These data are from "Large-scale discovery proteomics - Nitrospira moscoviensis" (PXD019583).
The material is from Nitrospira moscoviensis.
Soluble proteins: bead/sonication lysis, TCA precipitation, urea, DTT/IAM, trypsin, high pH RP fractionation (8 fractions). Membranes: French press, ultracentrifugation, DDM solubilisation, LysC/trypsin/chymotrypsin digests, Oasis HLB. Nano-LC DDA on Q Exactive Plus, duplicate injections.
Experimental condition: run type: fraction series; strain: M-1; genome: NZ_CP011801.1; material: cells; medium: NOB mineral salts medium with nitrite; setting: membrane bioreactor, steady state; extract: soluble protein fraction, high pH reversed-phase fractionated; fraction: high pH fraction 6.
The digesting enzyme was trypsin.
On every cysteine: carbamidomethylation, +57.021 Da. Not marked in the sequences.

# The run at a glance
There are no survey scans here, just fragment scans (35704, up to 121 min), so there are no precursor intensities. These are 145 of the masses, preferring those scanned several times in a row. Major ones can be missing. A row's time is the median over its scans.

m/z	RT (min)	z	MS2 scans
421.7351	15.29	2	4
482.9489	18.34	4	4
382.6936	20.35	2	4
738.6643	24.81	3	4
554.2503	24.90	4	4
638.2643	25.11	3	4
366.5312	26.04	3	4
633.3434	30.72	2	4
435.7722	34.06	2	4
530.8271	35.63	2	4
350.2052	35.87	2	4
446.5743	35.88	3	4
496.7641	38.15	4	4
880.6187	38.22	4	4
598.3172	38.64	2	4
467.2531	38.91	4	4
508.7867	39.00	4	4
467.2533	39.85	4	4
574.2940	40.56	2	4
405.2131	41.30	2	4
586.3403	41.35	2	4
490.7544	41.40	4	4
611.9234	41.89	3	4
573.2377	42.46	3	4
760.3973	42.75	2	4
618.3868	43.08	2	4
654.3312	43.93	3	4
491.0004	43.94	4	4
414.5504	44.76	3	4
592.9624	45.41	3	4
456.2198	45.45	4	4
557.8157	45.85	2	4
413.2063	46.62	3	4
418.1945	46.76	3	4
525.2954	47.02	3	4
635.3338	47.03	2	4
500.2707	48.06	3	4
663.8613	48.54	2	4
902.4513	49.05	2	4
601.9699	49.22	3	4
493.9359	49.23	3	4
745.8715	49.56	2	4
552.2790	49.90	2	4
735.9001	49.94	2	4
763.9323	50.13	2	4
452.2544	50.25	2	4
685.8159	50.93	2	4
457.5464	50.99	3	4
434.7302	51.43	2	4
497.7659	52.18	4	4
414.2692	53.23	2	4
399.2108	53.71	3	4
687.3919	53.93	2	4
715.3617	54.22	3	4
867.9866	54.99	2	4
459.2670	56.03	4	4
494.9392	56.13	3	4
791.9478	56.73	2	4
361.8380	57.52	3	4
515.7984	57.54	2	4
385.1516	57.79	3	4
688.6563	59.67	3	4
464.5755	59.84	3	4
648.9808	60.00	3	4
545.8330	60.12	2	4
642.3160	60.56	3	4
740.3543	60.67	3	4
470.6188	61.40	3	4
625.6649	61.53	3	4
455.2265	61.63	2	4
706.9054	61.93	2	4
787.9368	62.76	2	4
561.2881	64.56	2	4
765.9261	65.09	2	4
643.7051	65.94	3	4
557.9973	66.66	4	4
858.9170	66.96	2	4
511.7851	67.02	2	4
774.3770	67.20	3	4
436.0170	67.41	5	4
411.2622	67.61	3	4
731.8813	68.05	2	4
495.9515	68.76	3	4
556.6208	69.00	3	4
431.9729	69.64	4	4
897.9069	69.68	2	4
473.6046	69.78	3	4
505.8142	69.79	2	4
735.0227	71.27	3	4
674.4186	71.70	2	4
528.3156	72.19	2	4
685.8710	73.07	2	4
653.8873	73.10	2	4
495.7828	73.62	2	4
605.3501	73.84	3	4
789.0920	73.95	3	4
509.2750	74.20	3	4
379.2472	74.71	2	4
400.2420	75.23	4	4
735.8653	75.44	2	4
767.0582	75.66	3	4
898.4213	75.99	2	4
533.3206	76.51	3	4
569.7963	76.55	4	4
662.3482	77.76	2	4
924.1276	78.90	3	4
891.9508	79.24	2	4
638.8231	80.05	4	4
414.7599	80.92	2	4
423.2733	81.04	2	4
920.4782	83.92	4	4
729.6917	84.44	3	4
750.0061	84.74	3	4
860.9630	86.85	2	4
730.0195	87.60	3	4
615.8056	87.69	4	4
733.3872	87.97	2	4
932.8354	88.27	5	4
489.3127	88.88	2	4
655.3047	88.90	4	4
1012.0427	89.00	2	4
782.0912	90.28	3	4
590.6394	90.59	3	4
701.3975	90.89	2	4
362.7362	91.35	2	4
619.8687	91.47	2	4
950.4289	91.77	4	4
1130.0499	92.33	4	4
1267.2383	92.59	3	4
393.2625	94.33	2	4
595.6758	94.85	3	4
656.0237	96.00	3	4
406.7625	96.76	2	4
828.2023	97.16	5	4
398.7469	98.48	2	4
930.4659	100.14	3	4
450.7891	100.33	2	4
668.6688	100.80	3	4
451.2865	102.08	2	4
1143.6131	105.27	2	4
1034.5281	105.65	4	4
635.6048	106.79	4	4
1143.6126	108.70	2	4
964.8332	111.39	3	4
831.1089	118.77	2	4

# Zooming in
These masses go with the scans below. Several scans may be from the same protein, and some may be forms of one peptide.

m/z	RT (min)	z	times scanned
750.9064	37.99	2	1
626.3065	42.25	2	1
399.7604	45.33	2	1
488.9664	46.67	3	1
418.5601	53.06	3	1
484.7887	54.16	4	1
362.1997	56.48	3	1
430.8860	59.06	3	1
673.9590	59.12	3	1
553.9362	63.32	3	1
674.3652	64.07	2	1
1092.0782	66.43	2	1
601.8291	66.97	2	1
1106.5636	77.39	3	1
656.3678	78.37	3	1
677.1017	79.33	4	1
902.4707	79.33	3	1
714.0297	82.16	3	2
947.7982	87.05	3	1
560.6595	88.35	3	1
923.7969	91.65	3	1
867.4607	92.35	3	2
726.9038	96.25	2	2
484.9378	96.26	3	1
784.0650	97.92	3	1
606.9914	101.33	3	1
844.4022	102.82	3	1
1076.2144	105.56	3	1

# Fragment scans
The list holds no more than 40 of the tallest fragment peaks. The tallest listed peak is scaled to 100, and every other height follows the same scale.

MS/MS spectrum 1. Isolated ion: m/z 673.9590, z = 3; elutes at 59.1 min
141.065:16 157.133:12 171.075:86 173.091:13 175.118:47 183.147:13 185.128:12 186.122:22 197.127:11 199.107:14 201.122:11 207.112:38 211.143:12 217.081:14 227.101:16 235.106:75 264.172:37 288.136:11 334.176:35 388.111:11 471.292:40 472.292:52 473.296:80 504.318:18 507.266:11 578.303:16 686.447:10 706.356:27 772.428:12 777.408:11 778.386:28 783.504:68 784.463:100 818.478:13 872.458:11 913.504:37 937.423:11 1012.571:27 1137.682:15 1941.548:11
Proposed sequence: unassigned

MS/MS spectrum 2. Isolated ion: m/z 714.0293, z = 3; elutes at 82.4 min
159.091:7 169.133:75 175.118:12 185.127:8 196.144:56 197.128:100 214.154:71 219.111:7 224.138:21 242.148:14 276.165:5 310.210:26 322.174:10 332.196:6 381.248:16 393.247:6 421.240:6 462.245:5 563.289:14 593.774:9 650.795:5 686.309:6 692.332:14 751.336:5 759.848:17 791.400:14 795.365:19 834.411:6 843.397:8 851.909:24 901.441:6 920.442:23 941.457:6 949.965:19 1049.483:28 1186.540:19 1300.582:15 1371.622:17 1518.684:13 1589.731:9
Proposed sequence: QLPVLAFANHEEVETWTR (0.99)
Protein: Response regulatory domain-containing protein (NITMOv2_0945, A0A0K2G929)
Peak identities: 159.091 [W immonium], 169.133 [int PV-CO], 175.118 [y1], 185.127 [int LA], 197.128 [int PV], 214.154 [a2], 219.111 [int AF], 224.138 [b2-H2O], 242.148 [b2], 276.165 [y2], 310.210 [int LPV], 322.174 [b3-NH3], 332.196 [int LAF], 381.248 [int PVLA], 421.240 [b4-NH3], 462.245 [y3], 563.289 [y4], 593.774 [y9²⁺], 650.795 [y10²⁺], 686.309 [y11²⁺], 692.332 [y5], 751.336 [y12-NH3²⁺], 759.848 [y12²⁺], 791.400 [y6], 795.365 [y13²⁺], 843.397 [y14-NH3²⁺], 851.909 [y14²⁺], 901.441 [y15²⁺], 920.442 [y7], 941.457 [y16-NH3²⁺], 949.965 [y16²⁺], 1049.483 [y8], 1186.540 [y9], 1300.582 [y10], 1371.622 [y11], 1518.684 [y12], 1589.731 [y13]

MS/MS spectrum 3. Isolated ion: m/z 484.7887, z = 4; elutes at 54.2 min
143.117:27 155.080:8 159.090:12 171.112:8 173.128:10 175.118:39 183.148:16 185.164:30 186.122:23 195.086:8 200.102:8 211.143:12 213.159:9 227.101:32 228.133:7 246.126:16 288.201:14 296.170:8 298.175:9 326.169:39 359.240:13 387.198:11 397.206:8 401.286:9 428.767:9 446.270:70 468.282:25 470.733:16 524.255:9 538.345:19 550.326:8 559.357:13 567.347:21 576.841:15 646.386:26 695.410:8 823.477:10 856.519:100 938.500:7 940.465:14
Proposed sequence: unidentified

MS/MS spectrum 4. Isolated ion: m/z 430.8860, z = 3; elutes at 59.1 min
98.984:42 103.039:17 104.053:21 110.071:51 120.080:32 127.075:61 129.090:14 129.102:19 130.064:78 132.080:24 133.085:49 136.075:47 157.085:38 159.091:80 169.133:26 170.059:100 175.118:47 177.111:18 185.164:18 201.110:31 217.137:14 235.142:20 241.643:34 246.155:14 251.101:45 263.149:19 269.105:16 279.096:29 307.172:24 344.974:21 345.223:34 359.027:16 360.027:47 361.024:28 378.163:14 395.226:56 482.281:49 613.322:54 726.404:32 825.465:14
Proposed sequence: WDYVIMHVAR isolated at M+1 (0.99)
Protein: Uncharacterized protein (NITMOv2_1723, A0A0K2GB18)
Peak identities: 104.053 [M immonium], 110.071 [H immonium], 136.075 [Y immonium], 159.091 [W immonium], 175.118 [y1], 241.643 [y4²⁺], 246.155 [y2], 345.223 [y3], 378.163 [int DYV], 482.281 [y4], 613.322 [y5], 726.404 [y6], 825.465 [y7]

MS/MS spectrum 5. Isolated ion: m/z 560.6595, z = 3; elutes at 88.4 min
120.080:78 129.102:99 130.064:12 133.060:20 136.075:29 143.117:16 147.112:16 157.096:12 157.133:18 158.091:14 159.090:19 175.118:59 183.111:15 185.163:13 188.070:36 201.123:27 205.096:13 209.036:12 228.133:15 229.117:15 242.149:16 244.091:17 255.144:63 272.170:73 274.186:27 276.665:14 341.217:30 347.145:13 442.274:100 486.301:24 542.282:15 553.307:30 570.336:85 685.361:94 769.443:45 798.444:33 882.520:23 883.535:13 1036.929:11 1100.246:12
Proposed sequence: VKLAIEDLLDQGLPR (0.98)
Protein: Type I restriction enzyme endonuclease subunit (NITMOv2_1464, A0A0K2GA96)
Peak identities: 158.091 [y1-NH3], 175.118 [y1], 201.123 [int DL-CO], 229.117 [int DL], 244.091 [int DQ], 255.144 [y2-NH3], 272.170 [y2], 442.274 [y4], 553.307 [y5-NH3], 570.336 [y5], 685.361 [y6], 769.443 [b7], 798.444 [y7], 882.520 [b8]

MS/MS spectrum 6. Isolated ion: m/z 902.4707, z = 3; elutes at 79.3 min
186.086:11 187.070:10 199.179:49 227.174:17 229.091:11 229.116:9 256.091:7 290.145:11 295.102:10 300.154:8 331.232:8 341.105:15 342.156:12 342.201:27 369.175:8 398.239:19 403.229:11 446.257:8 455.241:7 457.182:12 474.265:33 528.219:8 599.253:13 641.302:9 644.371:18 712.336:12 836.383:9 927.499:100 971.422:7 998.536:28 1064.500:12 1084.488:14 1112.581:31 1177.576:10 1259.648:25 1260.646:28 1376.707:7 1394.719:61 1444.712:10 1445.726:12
Proposed sequence: ILDASVAADGFHIPEGTSGHAVIDLAK isolated at M+1 (0.60)
Protein: Type I restriction enzyme endonuclease subunit (NITMOv2_1464, A0A0K2GA96), if the peptide is right
Peak identities: 199.179 [a2], 227.174 [b2], 300.154 [int LDA], 331.232 [y3], 342.156 [int GFH], 342.201 [b3], 446.257 [y4], 455.241 [int GFHI], 457.182 [int DGFH], 1376.707 [y14-H2O], 1394.719 [y14]

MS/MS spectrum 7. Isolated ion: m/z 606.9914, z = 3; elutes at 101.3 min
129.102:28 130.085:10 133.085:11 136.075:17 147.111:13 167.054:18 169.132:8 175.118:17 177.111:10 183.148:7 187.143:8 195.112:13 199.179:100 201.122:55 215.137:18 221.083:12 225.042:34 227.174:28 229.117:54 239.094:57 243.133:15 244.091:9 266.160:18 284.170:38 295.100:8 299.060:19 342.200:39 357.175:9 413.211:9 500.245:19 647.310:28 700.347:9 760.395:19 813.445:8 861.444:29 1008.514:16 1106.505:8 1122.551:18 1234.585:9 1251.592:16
Proposed sequence: LLDLLENFTLFSEHK (0.99)
Protein: Type I restriction enzyme endonuclease subunit (NITMOv2_1464, A0A0K2GA96)
Peak identities: 129.102 [y1-H2O], 130.085 [y1-NH3], 147.111 [y1], 187.143 [int TL-CO], 199.179 [a2], 201.122 [int LD-CO], 215.137 [int TL], 227.174 [b2], 229.117 [int LD], 243.133 [int LE], 244.091 [int EN], 266.160 [y2-H2O], 284.170 [y2], 342.200 [b3], 357.175 [int LEN], 413.211 [y3], 500.245 [y4], 647.310 [y5], 760.395 [y6], 861.444 [y7], 1008.514 [y8], 1122.551 [y9], 1251.592 [y10]

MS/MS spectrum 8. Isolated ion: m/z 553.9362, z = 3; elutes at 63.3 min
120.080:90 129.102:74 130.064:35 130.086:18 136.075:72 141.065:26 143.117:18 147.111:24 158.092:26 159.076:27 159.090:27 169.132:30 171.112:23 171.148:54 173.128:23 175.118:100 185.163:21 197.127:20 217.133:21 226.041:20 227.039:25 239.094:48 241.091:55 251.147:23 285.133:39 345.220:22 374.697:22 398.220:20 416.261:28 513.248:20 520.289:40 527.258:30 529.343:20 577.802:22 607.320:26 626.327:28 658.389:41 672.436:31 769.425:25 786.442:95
Proposed sequence: unidentified

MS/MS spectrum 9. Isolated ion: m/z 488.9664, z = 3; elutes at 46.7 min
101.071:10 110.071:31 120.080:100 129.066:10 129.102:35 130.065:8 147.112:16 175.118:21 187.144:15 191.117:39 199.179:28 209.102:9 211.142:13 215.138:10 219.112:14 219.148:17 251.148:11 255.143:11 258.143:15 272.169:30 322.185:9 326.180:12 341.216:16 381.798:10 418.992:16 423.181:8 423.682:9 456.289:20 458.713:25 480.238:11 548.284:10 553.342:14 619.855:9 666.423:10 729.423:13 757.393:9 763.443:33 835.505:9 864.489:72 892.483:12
Proposed sequence: ILNVRPAIAIEQK (0.90)
Protein: UvrABC system protein A (uvrA, A0A0K2GG96)
Peak identities: 101.071 [Q immonium], 129.102 [y1-H2O], 147.112 [y1], 199.179 [a2], 258.143 [y2-NH3], 341.216 [b3], 619.855 [y11²⁺]

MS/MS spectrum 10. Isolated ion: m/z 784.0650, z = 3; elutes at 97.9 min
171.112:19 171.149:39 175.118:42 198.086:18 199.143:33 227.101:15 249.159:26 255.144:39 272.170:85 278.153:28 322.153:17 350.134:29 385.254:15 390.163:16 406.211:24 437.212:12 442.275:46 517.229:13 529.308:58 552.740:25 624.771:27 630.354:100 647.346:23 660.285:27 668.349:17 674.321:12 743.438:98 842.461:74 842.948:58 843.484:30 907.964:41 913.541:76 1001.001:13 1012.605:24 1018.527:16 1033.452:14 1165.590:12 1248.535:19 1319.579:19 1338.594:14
Proposed sequence: VVGTN[+0.9840]GYEETAGSAVAVITSGIPR isolated at M+1 (0.90)
Protein: Malate dehydrogenase (mdh, A0A0K2GHM5)
Peak identities: 171.112 [int AV], 171.149 [a2], 175.118 [y1], 199.143 [b2], 255.144 [y2-NH3], 272.170 [y2], 350.134 [int GYE], 385.254 [y3], 442.275 [y4], 529.308 [y5], 630.354 [y6], 743.438 [y7], 913.541 [y9], 1012.605 [y10], 1033.452 [b10-H2O], 1248.535 [b13-H2O], 1319.579 [b14-H2O]

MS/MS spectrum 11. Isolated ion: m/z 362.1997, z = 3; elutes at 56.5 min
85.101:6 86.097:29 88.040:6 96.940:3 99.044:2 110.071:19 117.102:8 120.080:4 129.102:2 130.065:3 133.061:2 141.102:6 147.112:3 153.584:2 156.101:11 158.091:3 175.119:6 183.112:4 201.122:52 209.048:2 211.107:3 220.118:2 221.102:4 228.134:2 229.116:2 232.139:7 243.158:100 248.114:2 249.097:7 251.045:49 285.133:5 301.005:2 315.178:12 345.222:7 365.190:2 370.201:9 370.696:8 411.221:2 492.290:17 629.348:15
Proposed sequence: DIVQHFLGR (0.99)
Protein: Type I restriction enzyme endonuclease subunit (NITMOv2_1464, A0A0K2GA96)
Peak identities: 86.097 [L/I immonium], 88.040 [a1], 110.071 [H immonium], 120.080 [F immonium], 158.091 [y1-NH3], 175.119 [y1], 201.122 [a2], 211.107 [b2-H2O], 228.134 [int VQ], 229.116 [b2], 232.139 [y2], 285.133 [int HF], 315.178 [y5²⁺], 345.222 [y3], 365.190 [int VQH], 370.696 [y6-NH3²⁺], 492.290 [y4], 629.348 [y5]

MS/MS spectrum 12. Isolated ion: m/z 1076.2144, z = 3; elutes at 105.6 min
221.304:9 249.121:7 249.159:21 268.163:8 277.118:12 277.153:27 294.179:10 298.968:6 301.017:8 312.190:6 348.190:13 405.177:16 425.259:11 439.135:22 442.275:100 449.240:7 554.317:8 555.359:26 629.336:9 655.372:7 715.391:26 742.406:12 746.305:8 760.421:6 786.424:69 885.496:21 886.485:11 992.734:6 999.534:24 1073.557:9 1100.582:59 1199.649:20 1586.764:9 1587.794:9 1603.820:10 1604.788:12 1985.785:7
Proposed sequence: IYATPTILEAM[+15.9949]DEGVFEQVTNVACLPGIR isolated at M+3 (0.90)
Protein: tRNA-splicing ligase RtcB (rtcB, A0A0K2GFB1)
Peak identities: 249.121 [int FE-CO], 249.159 [a2], 268.163 [int LPG], 277.118 [int FE], 277.153 [b2], 294.179 [int PTI-H2O], 312.190 [int PTI], 348.190 [b3], 405.177 [int FEQ], 442.275 [y4], 449.240 [b4], 554.317 [int PTILE], 555.359 [y5], 715.391 [y6], 742.406 [b7-H2O], 760.421 [b7], 786.424 [y7], 885.496 [y8], 999.534 [y9], 1100.582 [y10], 1199.649 [y11], 1603.820 [y14]

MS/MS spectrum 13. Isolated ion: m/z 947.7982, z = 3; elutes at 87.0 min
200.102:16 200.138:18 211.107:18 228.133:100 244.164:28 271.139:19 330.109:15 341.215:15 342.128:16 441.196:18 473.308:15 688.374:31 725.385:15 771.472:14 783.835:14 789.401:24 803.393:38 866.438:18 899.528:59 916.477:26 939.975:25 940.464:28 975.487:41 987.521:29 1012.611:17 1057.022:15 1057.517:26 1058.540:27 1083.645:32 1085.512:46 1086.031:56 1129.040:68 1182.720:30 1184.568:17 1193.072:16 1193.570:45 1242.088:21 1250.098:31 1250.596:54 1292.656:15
Proposed sequence: LNLN[+0.9840]QSGYATAEERPTYEAIMAQLR isolated at M+1 (0.65); else LNLNQ[+0.9840]SGYATAEERPTYEAIMAQLR isolated at M+1 (0.15); else LNLNQSGYATAEERPTYEAIMAQLR isolated at M+2 (0.10)
Protein: Putative Permease, YjgP/YjgQ family (NITMOv2_1859, A0A0K2GBN2)
Peak identities for the leading candidate: 200.102 [int AQ], 200.138 [a2], 211.107 [b2-NH3], 228.133 [b2], 341.215 [b3], 789.401 [y13²⁺], 939.975 [y16²⁺], 975.487 [y17²⁺], 1057.022 [y18²⁺], 1057.517 [y18²⁺ 13C], 1085.512 [y19²⁺], 1129.040 [y20²⁺], 1184.568 [y21-NH3²⁺], 1193.072 [y21²⁺], 1193.570 [y21²⁺ 13C], 1242.088 [y22-NH3²⁺], 1250.596 [y22²⁺], 1292.656 [y11]

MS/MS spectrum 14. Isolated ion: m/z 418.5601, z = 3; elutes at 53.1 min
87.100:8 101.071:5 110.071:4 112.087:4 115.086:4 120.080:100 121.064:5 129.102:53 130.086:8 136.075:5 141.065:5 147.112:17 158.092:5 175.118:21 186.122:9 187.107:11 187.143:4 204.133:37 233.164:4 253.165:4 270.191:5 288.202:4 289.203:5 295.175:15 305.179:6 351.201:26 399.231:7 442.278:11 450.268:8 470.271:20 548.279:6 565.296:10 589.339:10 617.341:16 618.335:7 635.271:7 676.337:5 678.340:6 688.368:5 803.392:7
Proposed sequence: IREAFADVFGK isolated at M+1 (0.99)
Protein: tRNA-splicing ligase RtcB (rtcB, A0A0K2GFB1)
Peak identities: 112.087 [R-NH3 immonium], 120.080 [F immonium], 129.102 [y1-H2O], 130.086 [y1-NH3], 147.112 [y1], 186.122 [y2-H2O], 187.107 [y2-NH3], 204.133 [y2], 253.165 [b2-NH3], 270.191 [b2], 351.201 [y3], 399.231 [b3], 442.278 [a4], 450.268 [y4], 470.271 [b4], 565.296 [y5], 589.339 [a5], 617.341 [b5], 688.368 [b6], 803.392 [b7]

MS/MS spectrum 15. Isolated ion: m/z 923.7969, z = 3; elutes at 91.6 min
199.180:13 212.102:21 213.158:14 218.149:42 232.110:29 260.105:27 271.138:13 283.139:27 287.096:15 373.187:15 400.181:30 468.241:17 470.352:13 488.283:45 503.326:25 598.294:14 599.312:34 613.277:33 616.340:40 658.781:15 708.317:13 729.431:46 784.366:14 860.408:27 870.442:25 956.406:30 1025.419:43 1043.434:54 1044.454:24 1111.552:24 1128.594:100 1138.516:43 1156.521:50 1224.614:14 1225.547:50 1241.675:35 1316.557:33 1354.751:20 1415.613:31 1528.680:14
Proposed sequence: LAEHFADGDSICVILGDNIIQGNVAK (0.99)
Protein: glucose-1-phosphate thymidylyltransferase (rffH, A0A0K2GG89)
Peak identities: 213.158 [int VI], 218.149 [y2], 232.110 [int CV-CO], 260.105 [int CV], 271.138 [int GNV], 287.096 [int GDN], 373.187 [int ICV], 400.181 [int LGDN], 488.283 [y5], 598.294 [b5], 599.312 [y6-NH3], 616.340 [y6], 658.781 [b12²⁺], 708.317 [b13²⁺], 729.431 [y7], 784.366 [b7], 956.406 [b9], 1025.419 [b10-H2O], 1043.434 [b10], 1111.552 [y11-NH3], 1128.594 [y11], 1138.516 [b11-H2O], 1156.521 [b11], 1241.675 [y12], 1316.557 [b12], 1354.751 [y13], 1415.613 [b13], 1528.680 [b14]

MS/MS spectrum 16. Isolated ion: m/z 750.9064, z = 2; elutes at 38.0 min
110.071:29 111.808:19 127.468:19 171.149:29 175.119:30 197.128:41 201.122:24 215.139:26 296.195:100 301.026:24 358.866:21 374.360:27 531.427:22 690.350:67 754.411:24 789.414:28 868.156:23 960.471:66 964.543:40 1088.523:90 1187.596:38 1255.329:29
Proposed sequence: ITVVGAGNVGGTTAQR (0.90)
Protein: Malate dehydrogenase (mdh, A0A0K2GHM5)
Peak identities: 175.119 [y1], 197.128 [b2-H2O], 201.122 [int TV], 215.139 [b2], 296.195 [b3-H2O], 690.350 [y7], 789.414 [y8], 960.471 [y10], 1088.523 [y12], 1187.596 [y13]

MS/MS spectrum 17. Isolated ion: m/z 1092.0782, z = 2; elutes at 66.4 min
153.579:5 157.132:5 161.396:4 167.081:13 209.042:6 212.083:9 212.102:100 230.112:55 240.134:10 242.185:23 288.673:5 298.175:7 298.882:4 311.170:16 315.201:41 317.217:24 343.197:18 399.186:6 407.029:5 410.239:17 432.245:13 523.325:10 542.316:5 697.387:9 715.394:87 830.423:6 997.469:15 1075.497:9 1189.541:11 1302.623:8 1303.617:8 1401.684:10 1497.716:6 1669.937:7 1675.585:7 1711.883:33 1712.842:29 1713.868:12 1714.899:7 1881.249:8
Proposed sequence: ASALKPAAAVLNMNDPSVDGLK isolated at M+1 (0.99)
Protein: Response regulatory domain-containing protein (NITMOv2_0945, A0A0K2G929)
Peak identities: 212.102 [b3-H2O], 230.112 [b3], 240.134 [int PAA], 242.185 [y2-H2O], 311.170 [int PAAA], 315.201 [a4], 317.217 [y3], 343.197 [b4], 399.186 [int DPSV], 410.239 [int PAAAV], 432.245 [y4], 523.325 [int PAAAVL], 697.387 [y7-H2O], 715.394 [y7], 830.423 [y8], 1075.497 [y10], 1189.541 [y11], 1302.623 [y12], 1303.617 [y12 13C], 1401.684 [y13], 1711.883 [y17]

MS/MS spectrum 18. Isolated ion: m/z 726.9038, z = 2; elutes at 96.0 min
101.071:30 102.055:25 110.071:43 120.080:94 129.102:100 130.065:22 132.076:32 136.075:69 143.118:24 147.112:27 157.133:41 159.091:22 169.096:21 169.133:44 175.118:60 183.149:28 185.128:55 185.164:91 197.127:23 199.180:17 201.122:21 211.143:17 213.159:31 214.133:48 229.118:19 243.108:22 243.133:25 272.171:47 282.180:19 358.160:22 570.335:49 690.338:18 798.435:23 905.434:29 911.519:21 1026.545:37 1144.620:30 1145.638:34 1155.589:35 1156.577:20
Against scan 5, this peptide measures about 227.16 Da lighter. Shared peaks include that scan's y1, y2, y5 and y7.
Proposed sequence: LAIEDLLDQGLPR (0.99)
Protein: Type I restriction enzyme endonuclease subunit (NITMOv2_1464, A0A0K2GA96)
Peak identities: 101.071 [Q immonium], 102.055 [E immonium], 157.133 [a2], 175.118 [y1], 185.128 [b2], 272.171 [y2], 358.160 [int IED], 570.335 [y5], 798.435 [y7], 911.519 [y8], 1026.545 [y9], 1155.589 [y10]

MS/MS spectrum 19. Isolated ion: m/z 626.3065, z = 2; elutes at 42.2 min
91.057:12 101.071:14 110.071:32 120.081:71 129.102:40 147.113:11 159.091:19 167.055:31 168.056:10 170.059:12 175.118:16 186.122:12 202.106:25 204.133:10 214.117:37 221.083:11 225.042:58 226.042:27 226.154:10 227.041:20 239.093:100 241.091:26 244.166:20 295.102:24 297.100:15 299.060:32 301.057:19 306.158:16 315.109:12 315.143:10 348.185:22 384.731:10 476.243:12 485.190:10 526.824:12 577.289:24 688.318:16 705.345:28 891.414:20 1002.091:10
Proposed sequence: GGVFWQTQGSGK (0.99)
Protein: Type I restriction enzyme endonuclease subunit (NITMOv2_1464, A0A0K2GA96)
Peak identities: 101.071 [Q immonium], 120.081 [F immonium], 129.102 [y1-H2O], 147.113 [y1], 159.091 [W immonium], 186.122 [a3], 204.133 [y2], 214.117 [b3], 348.185 [y4], 476.243 [y5], 577.289 [y6], 688.318 [y7-NH3], 705.345 [y7]

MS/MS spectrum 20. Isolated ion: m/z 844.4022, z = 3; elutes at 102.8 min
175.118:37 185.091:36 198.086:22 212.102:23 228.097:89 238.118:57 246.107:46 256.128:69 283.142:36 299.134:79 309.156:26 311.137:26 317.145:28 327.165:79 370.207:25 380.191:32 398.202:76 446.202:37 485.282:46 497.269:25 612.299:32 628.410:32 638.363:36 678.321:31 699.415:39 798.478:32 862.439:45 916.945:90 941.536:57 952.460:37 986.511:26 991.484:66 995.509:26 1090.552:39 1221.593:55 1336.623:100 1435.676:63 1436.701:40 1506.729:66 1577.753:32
Proposed sequence: TGSAFYAPSAAAVDMVEAIMRDEK isolated at M+1 (0.99)
Protein: Malate dehydrogenase (mdh, A0A0K2GHM5)
Peak identities: 185.091 [int PS], 228.097 [b3-H2O], 238.118 [int APS-H2O], 246.107 [b3], 256.128 [int APS], 283.142 [int FY-CO], 299.134 [b4-H2O], 311.137 [int FY], 317.145 [b4], 327.165 [int APSA], 398.202 [int PSAAA], 446.202 [b5-H2O], 497.269 [int PSAAAV], 678.321 [y5], 862.439 [y7], 916.945 [y17²⁺], 952.460 [y18²⁺], 991.484 [y8], 1090.552 [y9], 1221.593 [y10], 1336.623 [y11], 1435.676 [y12], 1506.729 [y13], 1577.753 [y14]

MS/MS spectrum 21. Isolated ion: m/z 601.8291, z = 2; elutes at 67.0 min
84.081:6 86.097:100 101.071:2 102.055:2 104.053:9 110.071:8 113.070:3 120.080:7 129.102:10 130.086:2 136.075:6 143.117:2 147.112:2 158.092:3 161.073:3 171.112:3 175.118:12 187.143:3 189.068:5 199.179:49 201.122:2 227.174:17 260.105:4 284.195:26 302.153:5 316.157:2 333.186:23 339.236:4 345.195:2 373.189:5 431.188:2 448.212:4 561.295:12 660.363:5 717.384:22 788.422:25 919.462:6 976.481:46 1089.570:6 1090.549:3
Proposed sequence: ILGMAGVLDSAR (0.99)
Protein: Malate dehydrogenase (mdh, A0A0K2GHM5)
Peak identities: 86.097 [L/I immonium], 104.053 [M immonium], 143.117 [int LG-CO], 158.092 [y1-NH3], 161.073 [int GM-CO], 171.112 [int LG], 175.118 [y1], 189.068 [int GM], 199.179 [a2], 227.174 [b2], 260.105 [int GMA], 284.195 [b3], 302.153 [int LGM], 316.157 [y3-NH3], 333.186 [y3], 373.189 [int LGMA], 431.188 [y4-NH3], 448.212 [y4], 561.295 [y5], 660.363 [y6], 717.384 [y7], 788.422 [y8], 919.462 [y9], 976.481 [y10], 1089.570 [y11]

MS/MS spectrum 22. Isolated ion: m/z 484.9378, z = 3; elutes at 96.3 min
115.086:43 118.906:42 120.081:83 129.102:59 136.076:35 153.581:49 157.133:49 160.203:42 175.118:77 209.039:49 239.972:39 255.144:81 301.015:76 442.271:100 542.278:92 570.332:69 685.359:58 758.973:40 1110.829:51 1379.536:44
Compared with scan 5, this peptide measures about 227.17 Da lighter. Recurring here: that scan's y1, y4, y5 and y6. Moved by the same mass: that scan's b7 to 542.278 (b5 here).
Proposed sequence: LAIEDLLDQGLPR (0.90)
Protein: Type I restriction enzyme endonuclease subunit (NITMOv2_1464, A0A0K2GA96)
Peak identities: 157.133 [a2], 175.118 [y1], 255.144 [y2-NH3], 442.271 [y4], 542.278 [b5], 570.332 [y5], 685.359 [y6]

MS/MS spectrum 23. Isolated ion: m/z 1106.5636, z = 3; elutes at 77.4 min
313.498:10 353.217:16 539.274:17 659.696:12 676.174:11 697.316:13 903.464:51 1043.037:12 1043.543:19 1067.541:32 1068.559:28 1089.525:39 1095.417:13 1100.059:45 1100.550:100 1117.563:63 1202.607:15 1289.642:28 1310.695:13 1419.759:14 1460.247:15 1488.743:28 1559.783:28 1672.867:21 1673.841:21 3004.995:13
Proposed sequence: no confident match

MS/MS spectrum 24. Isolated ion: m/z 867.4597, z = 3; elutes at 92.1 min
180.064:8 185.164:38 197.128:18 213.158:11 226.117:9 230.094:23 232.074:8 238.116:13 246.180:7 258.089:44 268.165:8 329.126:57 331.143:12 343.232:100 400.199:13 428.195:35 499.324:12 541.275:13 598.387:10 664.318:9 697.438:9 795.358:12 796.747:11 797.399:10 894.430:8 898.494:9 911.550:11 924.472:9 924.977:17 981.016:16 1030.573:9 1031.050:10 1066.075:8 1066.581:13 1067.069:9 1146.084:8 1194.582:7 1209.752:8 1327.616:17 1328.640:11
Proposed sequence: VLPCAVLCEGEYGLKDVVVGVPVK (0.99)
Protein: Malate dehydrogenase (mdh, A0A0K2GHM5)
Peak identities: 185.164 [a2], 197.128 [int VP], 213.158 [b2], 230.094 [int PC-CO], 232.074 [int CA], 246.180 [y2], 258.089 [int PC], 329.126 [int PCA], 331.143 [int CAV], 343.232 [y3], 428.195 [int PCAV], 499.324 [y5], 541.275 [b5], 598.387 [y6], 796.747 [y22³⁺], 911.550 [y9], 924.472 [y17²⁺], 924.977 [y17²⁺ 13C], 981.016 [y18²⁺], 1066.075 [y20²⁺], 1066.581 [y20²⁺ 13C], 1146.084 [y21²⁺], 1209.752 [y12]

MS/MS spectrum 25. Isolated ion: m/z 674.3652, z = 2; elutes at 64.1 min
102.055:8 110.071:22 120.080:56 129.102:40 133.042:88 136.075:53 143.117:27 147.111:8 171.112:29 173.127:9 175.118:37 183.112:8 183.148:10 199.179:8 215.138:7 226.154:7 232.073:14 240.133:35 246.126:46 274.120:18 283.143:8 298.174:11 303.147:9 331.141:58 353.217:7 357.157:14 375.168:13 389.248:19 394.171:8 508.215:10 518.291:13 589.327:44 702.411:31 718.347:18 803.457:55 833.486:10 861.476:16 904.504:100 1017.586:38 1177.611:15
Proposed sequence: VACLTTIAETIR (0.99)
Protein: Type I restriction enzyme endonuclease subunit (NITMOv2_1464, A0A0K2GA96)
Peak identities: 102.055 [E immonium], 133.042 [C(cam) immonium], 143.117 [a2], 171.112 [b2], 175.118 [y1], 215.138 [int LT], 232.073 [int AC], 246.126 [int CL-CO], 274.120 [int CL], 303.147 [a3], 331.141 [b3], 357.157 [int CLT-H2O], 375.168 [int CLT], 389.248 [y3], 518.291 [y4], 589.327 [y5], 702.411 [y6], 803.457 [y7], 904.504 [y8], 1017.586 [y9], 1177.611 [y10]

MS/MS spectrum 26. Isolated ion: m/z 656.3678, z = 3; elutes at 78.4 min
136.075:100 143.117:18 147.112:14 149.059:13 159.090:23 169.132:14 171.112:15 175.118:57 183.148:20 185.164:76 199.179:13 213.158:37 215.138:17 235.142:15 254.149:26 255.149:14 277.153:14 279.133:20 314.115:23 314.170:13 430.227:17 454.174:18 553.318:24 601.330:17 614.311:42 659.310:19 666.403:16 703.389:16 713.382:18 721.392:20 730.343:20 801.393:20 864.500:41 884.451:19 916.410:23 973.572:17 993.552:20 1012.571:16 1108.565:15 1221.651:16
Proposed sequence: LVGTLYVLDEPTIGLHAR (0.90)
Protein: UvrABC system protein A (uvrA, A0A0K2GG96)
Peak identities: 136.075 [Y immonium], 143.117 [int IG-CO], 171.112 [int IG], 175.118 [y1], 185.164 [a2], 213.158 [b2], 215.138 [int TL], 277.153 [int LY], 553.318 [y5], 666.403 [y6], 864.500 [y8], 993.552 [y9], 1108.565 [y10], 1221.651 [y11]

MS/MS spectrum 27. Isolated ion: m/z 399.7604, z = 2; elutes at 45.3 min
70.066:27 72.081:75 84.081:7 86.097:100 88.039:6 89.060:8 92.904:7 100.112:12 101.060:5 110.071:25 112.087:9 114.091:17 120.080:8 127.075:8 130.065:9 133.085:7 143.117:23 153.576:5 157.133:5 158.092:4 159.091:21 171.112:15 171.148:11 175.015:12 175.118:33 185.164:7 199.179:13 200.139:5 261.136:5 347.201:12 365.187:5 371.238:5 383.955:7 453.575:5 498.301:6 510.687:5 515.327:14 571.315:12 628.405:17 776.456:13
Proposed sequence: VALNLLR (0.40)
Protein: Putative Permease, YjgP/YjgQ family (NITMOv2_1859, A0A0K2GBN2), if the peptide is right
Peak identities: 72.081 [V immonium], 86.097 [L/I immonium], 112.087 [R-NH3 immonium], 143.117 [a2], 158.092 [y1-NH3], 171.112 [b2], 175.118 [y1], 498.301 [y4-NH3], 515.327 [y4], 628.405 [y5]

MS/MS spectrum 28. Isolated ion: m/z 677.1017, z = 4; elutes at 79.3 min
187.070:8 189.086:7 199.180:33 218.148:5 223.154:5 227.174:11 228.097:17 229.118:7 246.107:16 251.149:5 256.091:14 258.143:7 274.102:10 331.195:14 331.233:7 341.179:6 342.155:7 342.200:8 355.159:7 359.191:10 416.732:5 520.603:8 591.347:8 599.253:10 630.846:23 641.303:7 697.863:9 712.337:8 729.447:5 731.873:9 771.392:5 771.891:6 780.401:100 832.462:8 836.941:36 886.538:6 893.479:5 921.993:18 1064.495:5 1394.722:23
Proposed sequence: ILDASVAADGFHIPEGTSGHAVIDLAK isolated at M+1 (0.60)
Protein: Type I restriction enzyme endonuclease subunit (NITMOv2_1464, A0A0K2GA96), if the peptide is right
Peak identities: 199.180 [a2], 218.148 [y2], 227.174 [b2], 331.233 [y3], 342.200 [b3], 697.863 [y14²⁺], 729.447 [y7], 1394.722 [y14]

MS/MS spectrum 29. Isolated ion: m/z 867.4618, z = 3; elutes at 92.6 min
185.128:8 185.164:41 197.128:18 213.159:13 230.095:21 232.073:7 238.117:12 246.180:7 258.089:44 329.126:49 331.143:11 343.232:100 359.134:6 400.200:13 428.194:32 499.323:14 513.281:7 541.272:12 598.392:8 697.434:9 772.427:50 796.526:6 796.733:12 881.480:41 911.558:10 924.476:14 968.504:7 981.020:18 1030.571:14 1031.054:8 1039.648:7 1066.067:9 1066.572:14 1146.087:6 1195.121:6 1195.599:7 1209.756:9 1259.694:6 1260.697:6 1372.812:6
Same precursor as scan 24 and at about the same time. Shared peaks include that scan's y5, y6, y9, y12, y17²⁺, y18²⁺, y20²⁺ and y21²⁺.
Proposed sequence: VLPCAVLCEGEYGLKDVVVGVPVK (0.99)
Protein: Malate dehydrogenase (mdh, A0A0K2GHM5)
Peak identities: 185.164 [a2], 197.128 [int VP], 213.159 [b2], 230.095 [int PC-CO], 232.073 [int CA], 246.180 [y2], 258.089 [int PC], 329.126 [int PCA], 331.143 [int CAV], 343.232 [y3], 428.194 [int PCAV], 499.323 [y5], 513.281 [a5], 541.272 [b5], 598.392 [y6], 796.526 [y8], 911.558 [y9], 924.476 [y17²⁺], 981.020 [y18²⁺], 1039.648 [y10], 1066.067 [y20²⁺], 1066.572 [y20²⁺ 13C], 1146.087 [y21²⁺], 1209.756 [y12], 1372.812 [y13]

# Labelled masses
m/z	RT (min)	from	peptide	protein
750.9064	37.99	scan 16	ITVVGAGNVGGTTAQR	mdh
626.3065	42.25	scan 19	GGVFWQTQGSGK	Type I restriction enzyme endonuclease subunit (A0A0K2GA96)
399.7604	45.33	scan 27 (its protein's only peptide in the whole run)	VALNLLR (only a guess)	Putative Permease, YjgP/YjgQ family (A0A0K2GBN2), if the peptide is right (rests on one peptide)
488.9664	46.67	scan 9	ILNVRPAIAIEQK	uvrA
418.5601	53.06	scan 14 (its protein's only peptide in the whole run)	IREAFADVFGK isolated at M+1	rtcB (rests on one peptide)
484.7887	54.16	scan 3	unknown	-
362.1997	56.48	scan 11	DIVQHFLGR	Type I restriction enzyme endonuclease subunit (A0A0K2GA96)
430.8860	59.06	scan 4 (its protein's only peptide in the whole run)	WDYVIMHVAR isolated at M+1	Uncharacterized protein (A0A0K2GB18) (rests on one peptide)
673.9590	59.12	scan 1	unknown	-
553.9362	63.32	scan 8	unknown	-
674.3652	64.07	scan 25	VACLTTIAETIR	Type I restriction enzyme endonuclease subunit (A0A0K2GA96)
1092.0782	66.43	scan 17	ASALKPAAAVLNMNDPSVDGLK isolated at M+1	Response regulatory domain-containing protein (A0A0K2G929)
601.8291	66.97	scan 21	ILGMAGVLDSAR	mdh
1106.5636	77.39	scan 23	unknown	-
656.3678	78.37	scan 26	LVGTLYVLDEPTIGLHAR	uvrA
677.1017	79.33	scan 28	ILDASVAADGFHIPEGTSGHAVIDLAK isolated at M+1 (uncertain)	Type I restriction enzyme endonuclease subunit (A0A0K2GA96), if the peptide is right
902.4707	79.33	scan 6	ILDASVAADGFHIPEGTSGHAVIDLAK isolated at M+1 (uncertain)	Type I restriction enzyme endonuclease subunit (A0A0K2GA96), if the peptide is right
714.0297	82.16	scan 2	QLPVLAFANHEEVETWTR	Response regulatory domain-containing protein (A0A0K2G929)
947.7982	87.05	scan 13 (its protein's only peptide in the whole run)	LNLN[+0.9840]QSGYATAEERPTYEAIMAQLR isolated at M+1 (uncertain)	Putative Permease, YjgP/YjgQ family (A0A0K2GBN2) (rests on one peptide)
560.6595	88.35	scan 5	VKLAIEDLLDQGLPR	Type I restriction enzyme endonuclease subunit (A0A0K2GA96)
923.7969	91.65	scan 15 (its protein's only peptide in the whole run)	LAEHFADGDSICVILGDNIIQGNVAK	rffH (rests on one peptide)
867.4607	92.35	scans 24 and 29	VLPCAVLCEGEYGLKDVVVGVPVK	mdh
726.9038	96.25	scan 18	LAIEDLLDQGLPR	Type I restriction enzyme endonuclease subunit (A0A0K2GA96)
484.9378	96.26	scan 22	LAIEDLLDQGLPR	Type I restriction enzyme endonuclease subunit (A0A0K2GA96)
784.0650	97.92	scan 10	VVGTN[+0.9840]GYEETAGSAVAVITSGIPR isolated at M+1	mdh
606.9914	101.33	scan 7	LLDLLENFTLFSEHK	Type I restriction enzyme endonuclease subunit (A0A0K2GA96)
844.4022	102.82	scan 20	TGSAFYAPSAAAVDMVEAIMRDEK isolated at M+1	mdh
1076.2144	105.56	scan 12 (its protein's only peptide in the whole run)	IYATPTILEAM[+15.9949]DEGVFEQVTNVACLPGIR isolated at M+3	rtcB (rests on one peptide)

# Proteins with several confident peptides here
- Scans 2 and 17: 2 peptides of Response regulatory domain-containing protein (NITMOv2_0945, A0A0K2G929). These scans cover residues 56-77 and 90-107 of its 147 residues.
- Scans 5, 7, 11, 18, 19, 22 and 25: 6 peptides of Type I restriction enzyme endonuclease subunit (NITMOv2_1464, A0A0K2GA96). These scans cover residues 245-259, 293-304, 522-530, 810-821 and 1010-1024 of its 1060 residues. Scans 6 and 28 may belong here too.
- Scans 9 and 26: 2 peptides of UvrABC system protein A (uvrA, A0A0K2GG96). These scans cover residues 86-98 and 502-519 of its 963 residues.
- Scans 10, 16, 20, 21, 24 and 29: 5 peptides of Malate dehydrogenase (mdh, A0A0K2GHM5). These scans cover residues 6-21, 60-83, 141-152, 223-246 and 248-271 of its 312 residues.
- Scans 12 and 14: 2 peptides of tRNA-splicing ligase RtcB (rtcB, A0A0K2GFB1). These scans cover residues 33-61 and 310-320 of its 483 residues.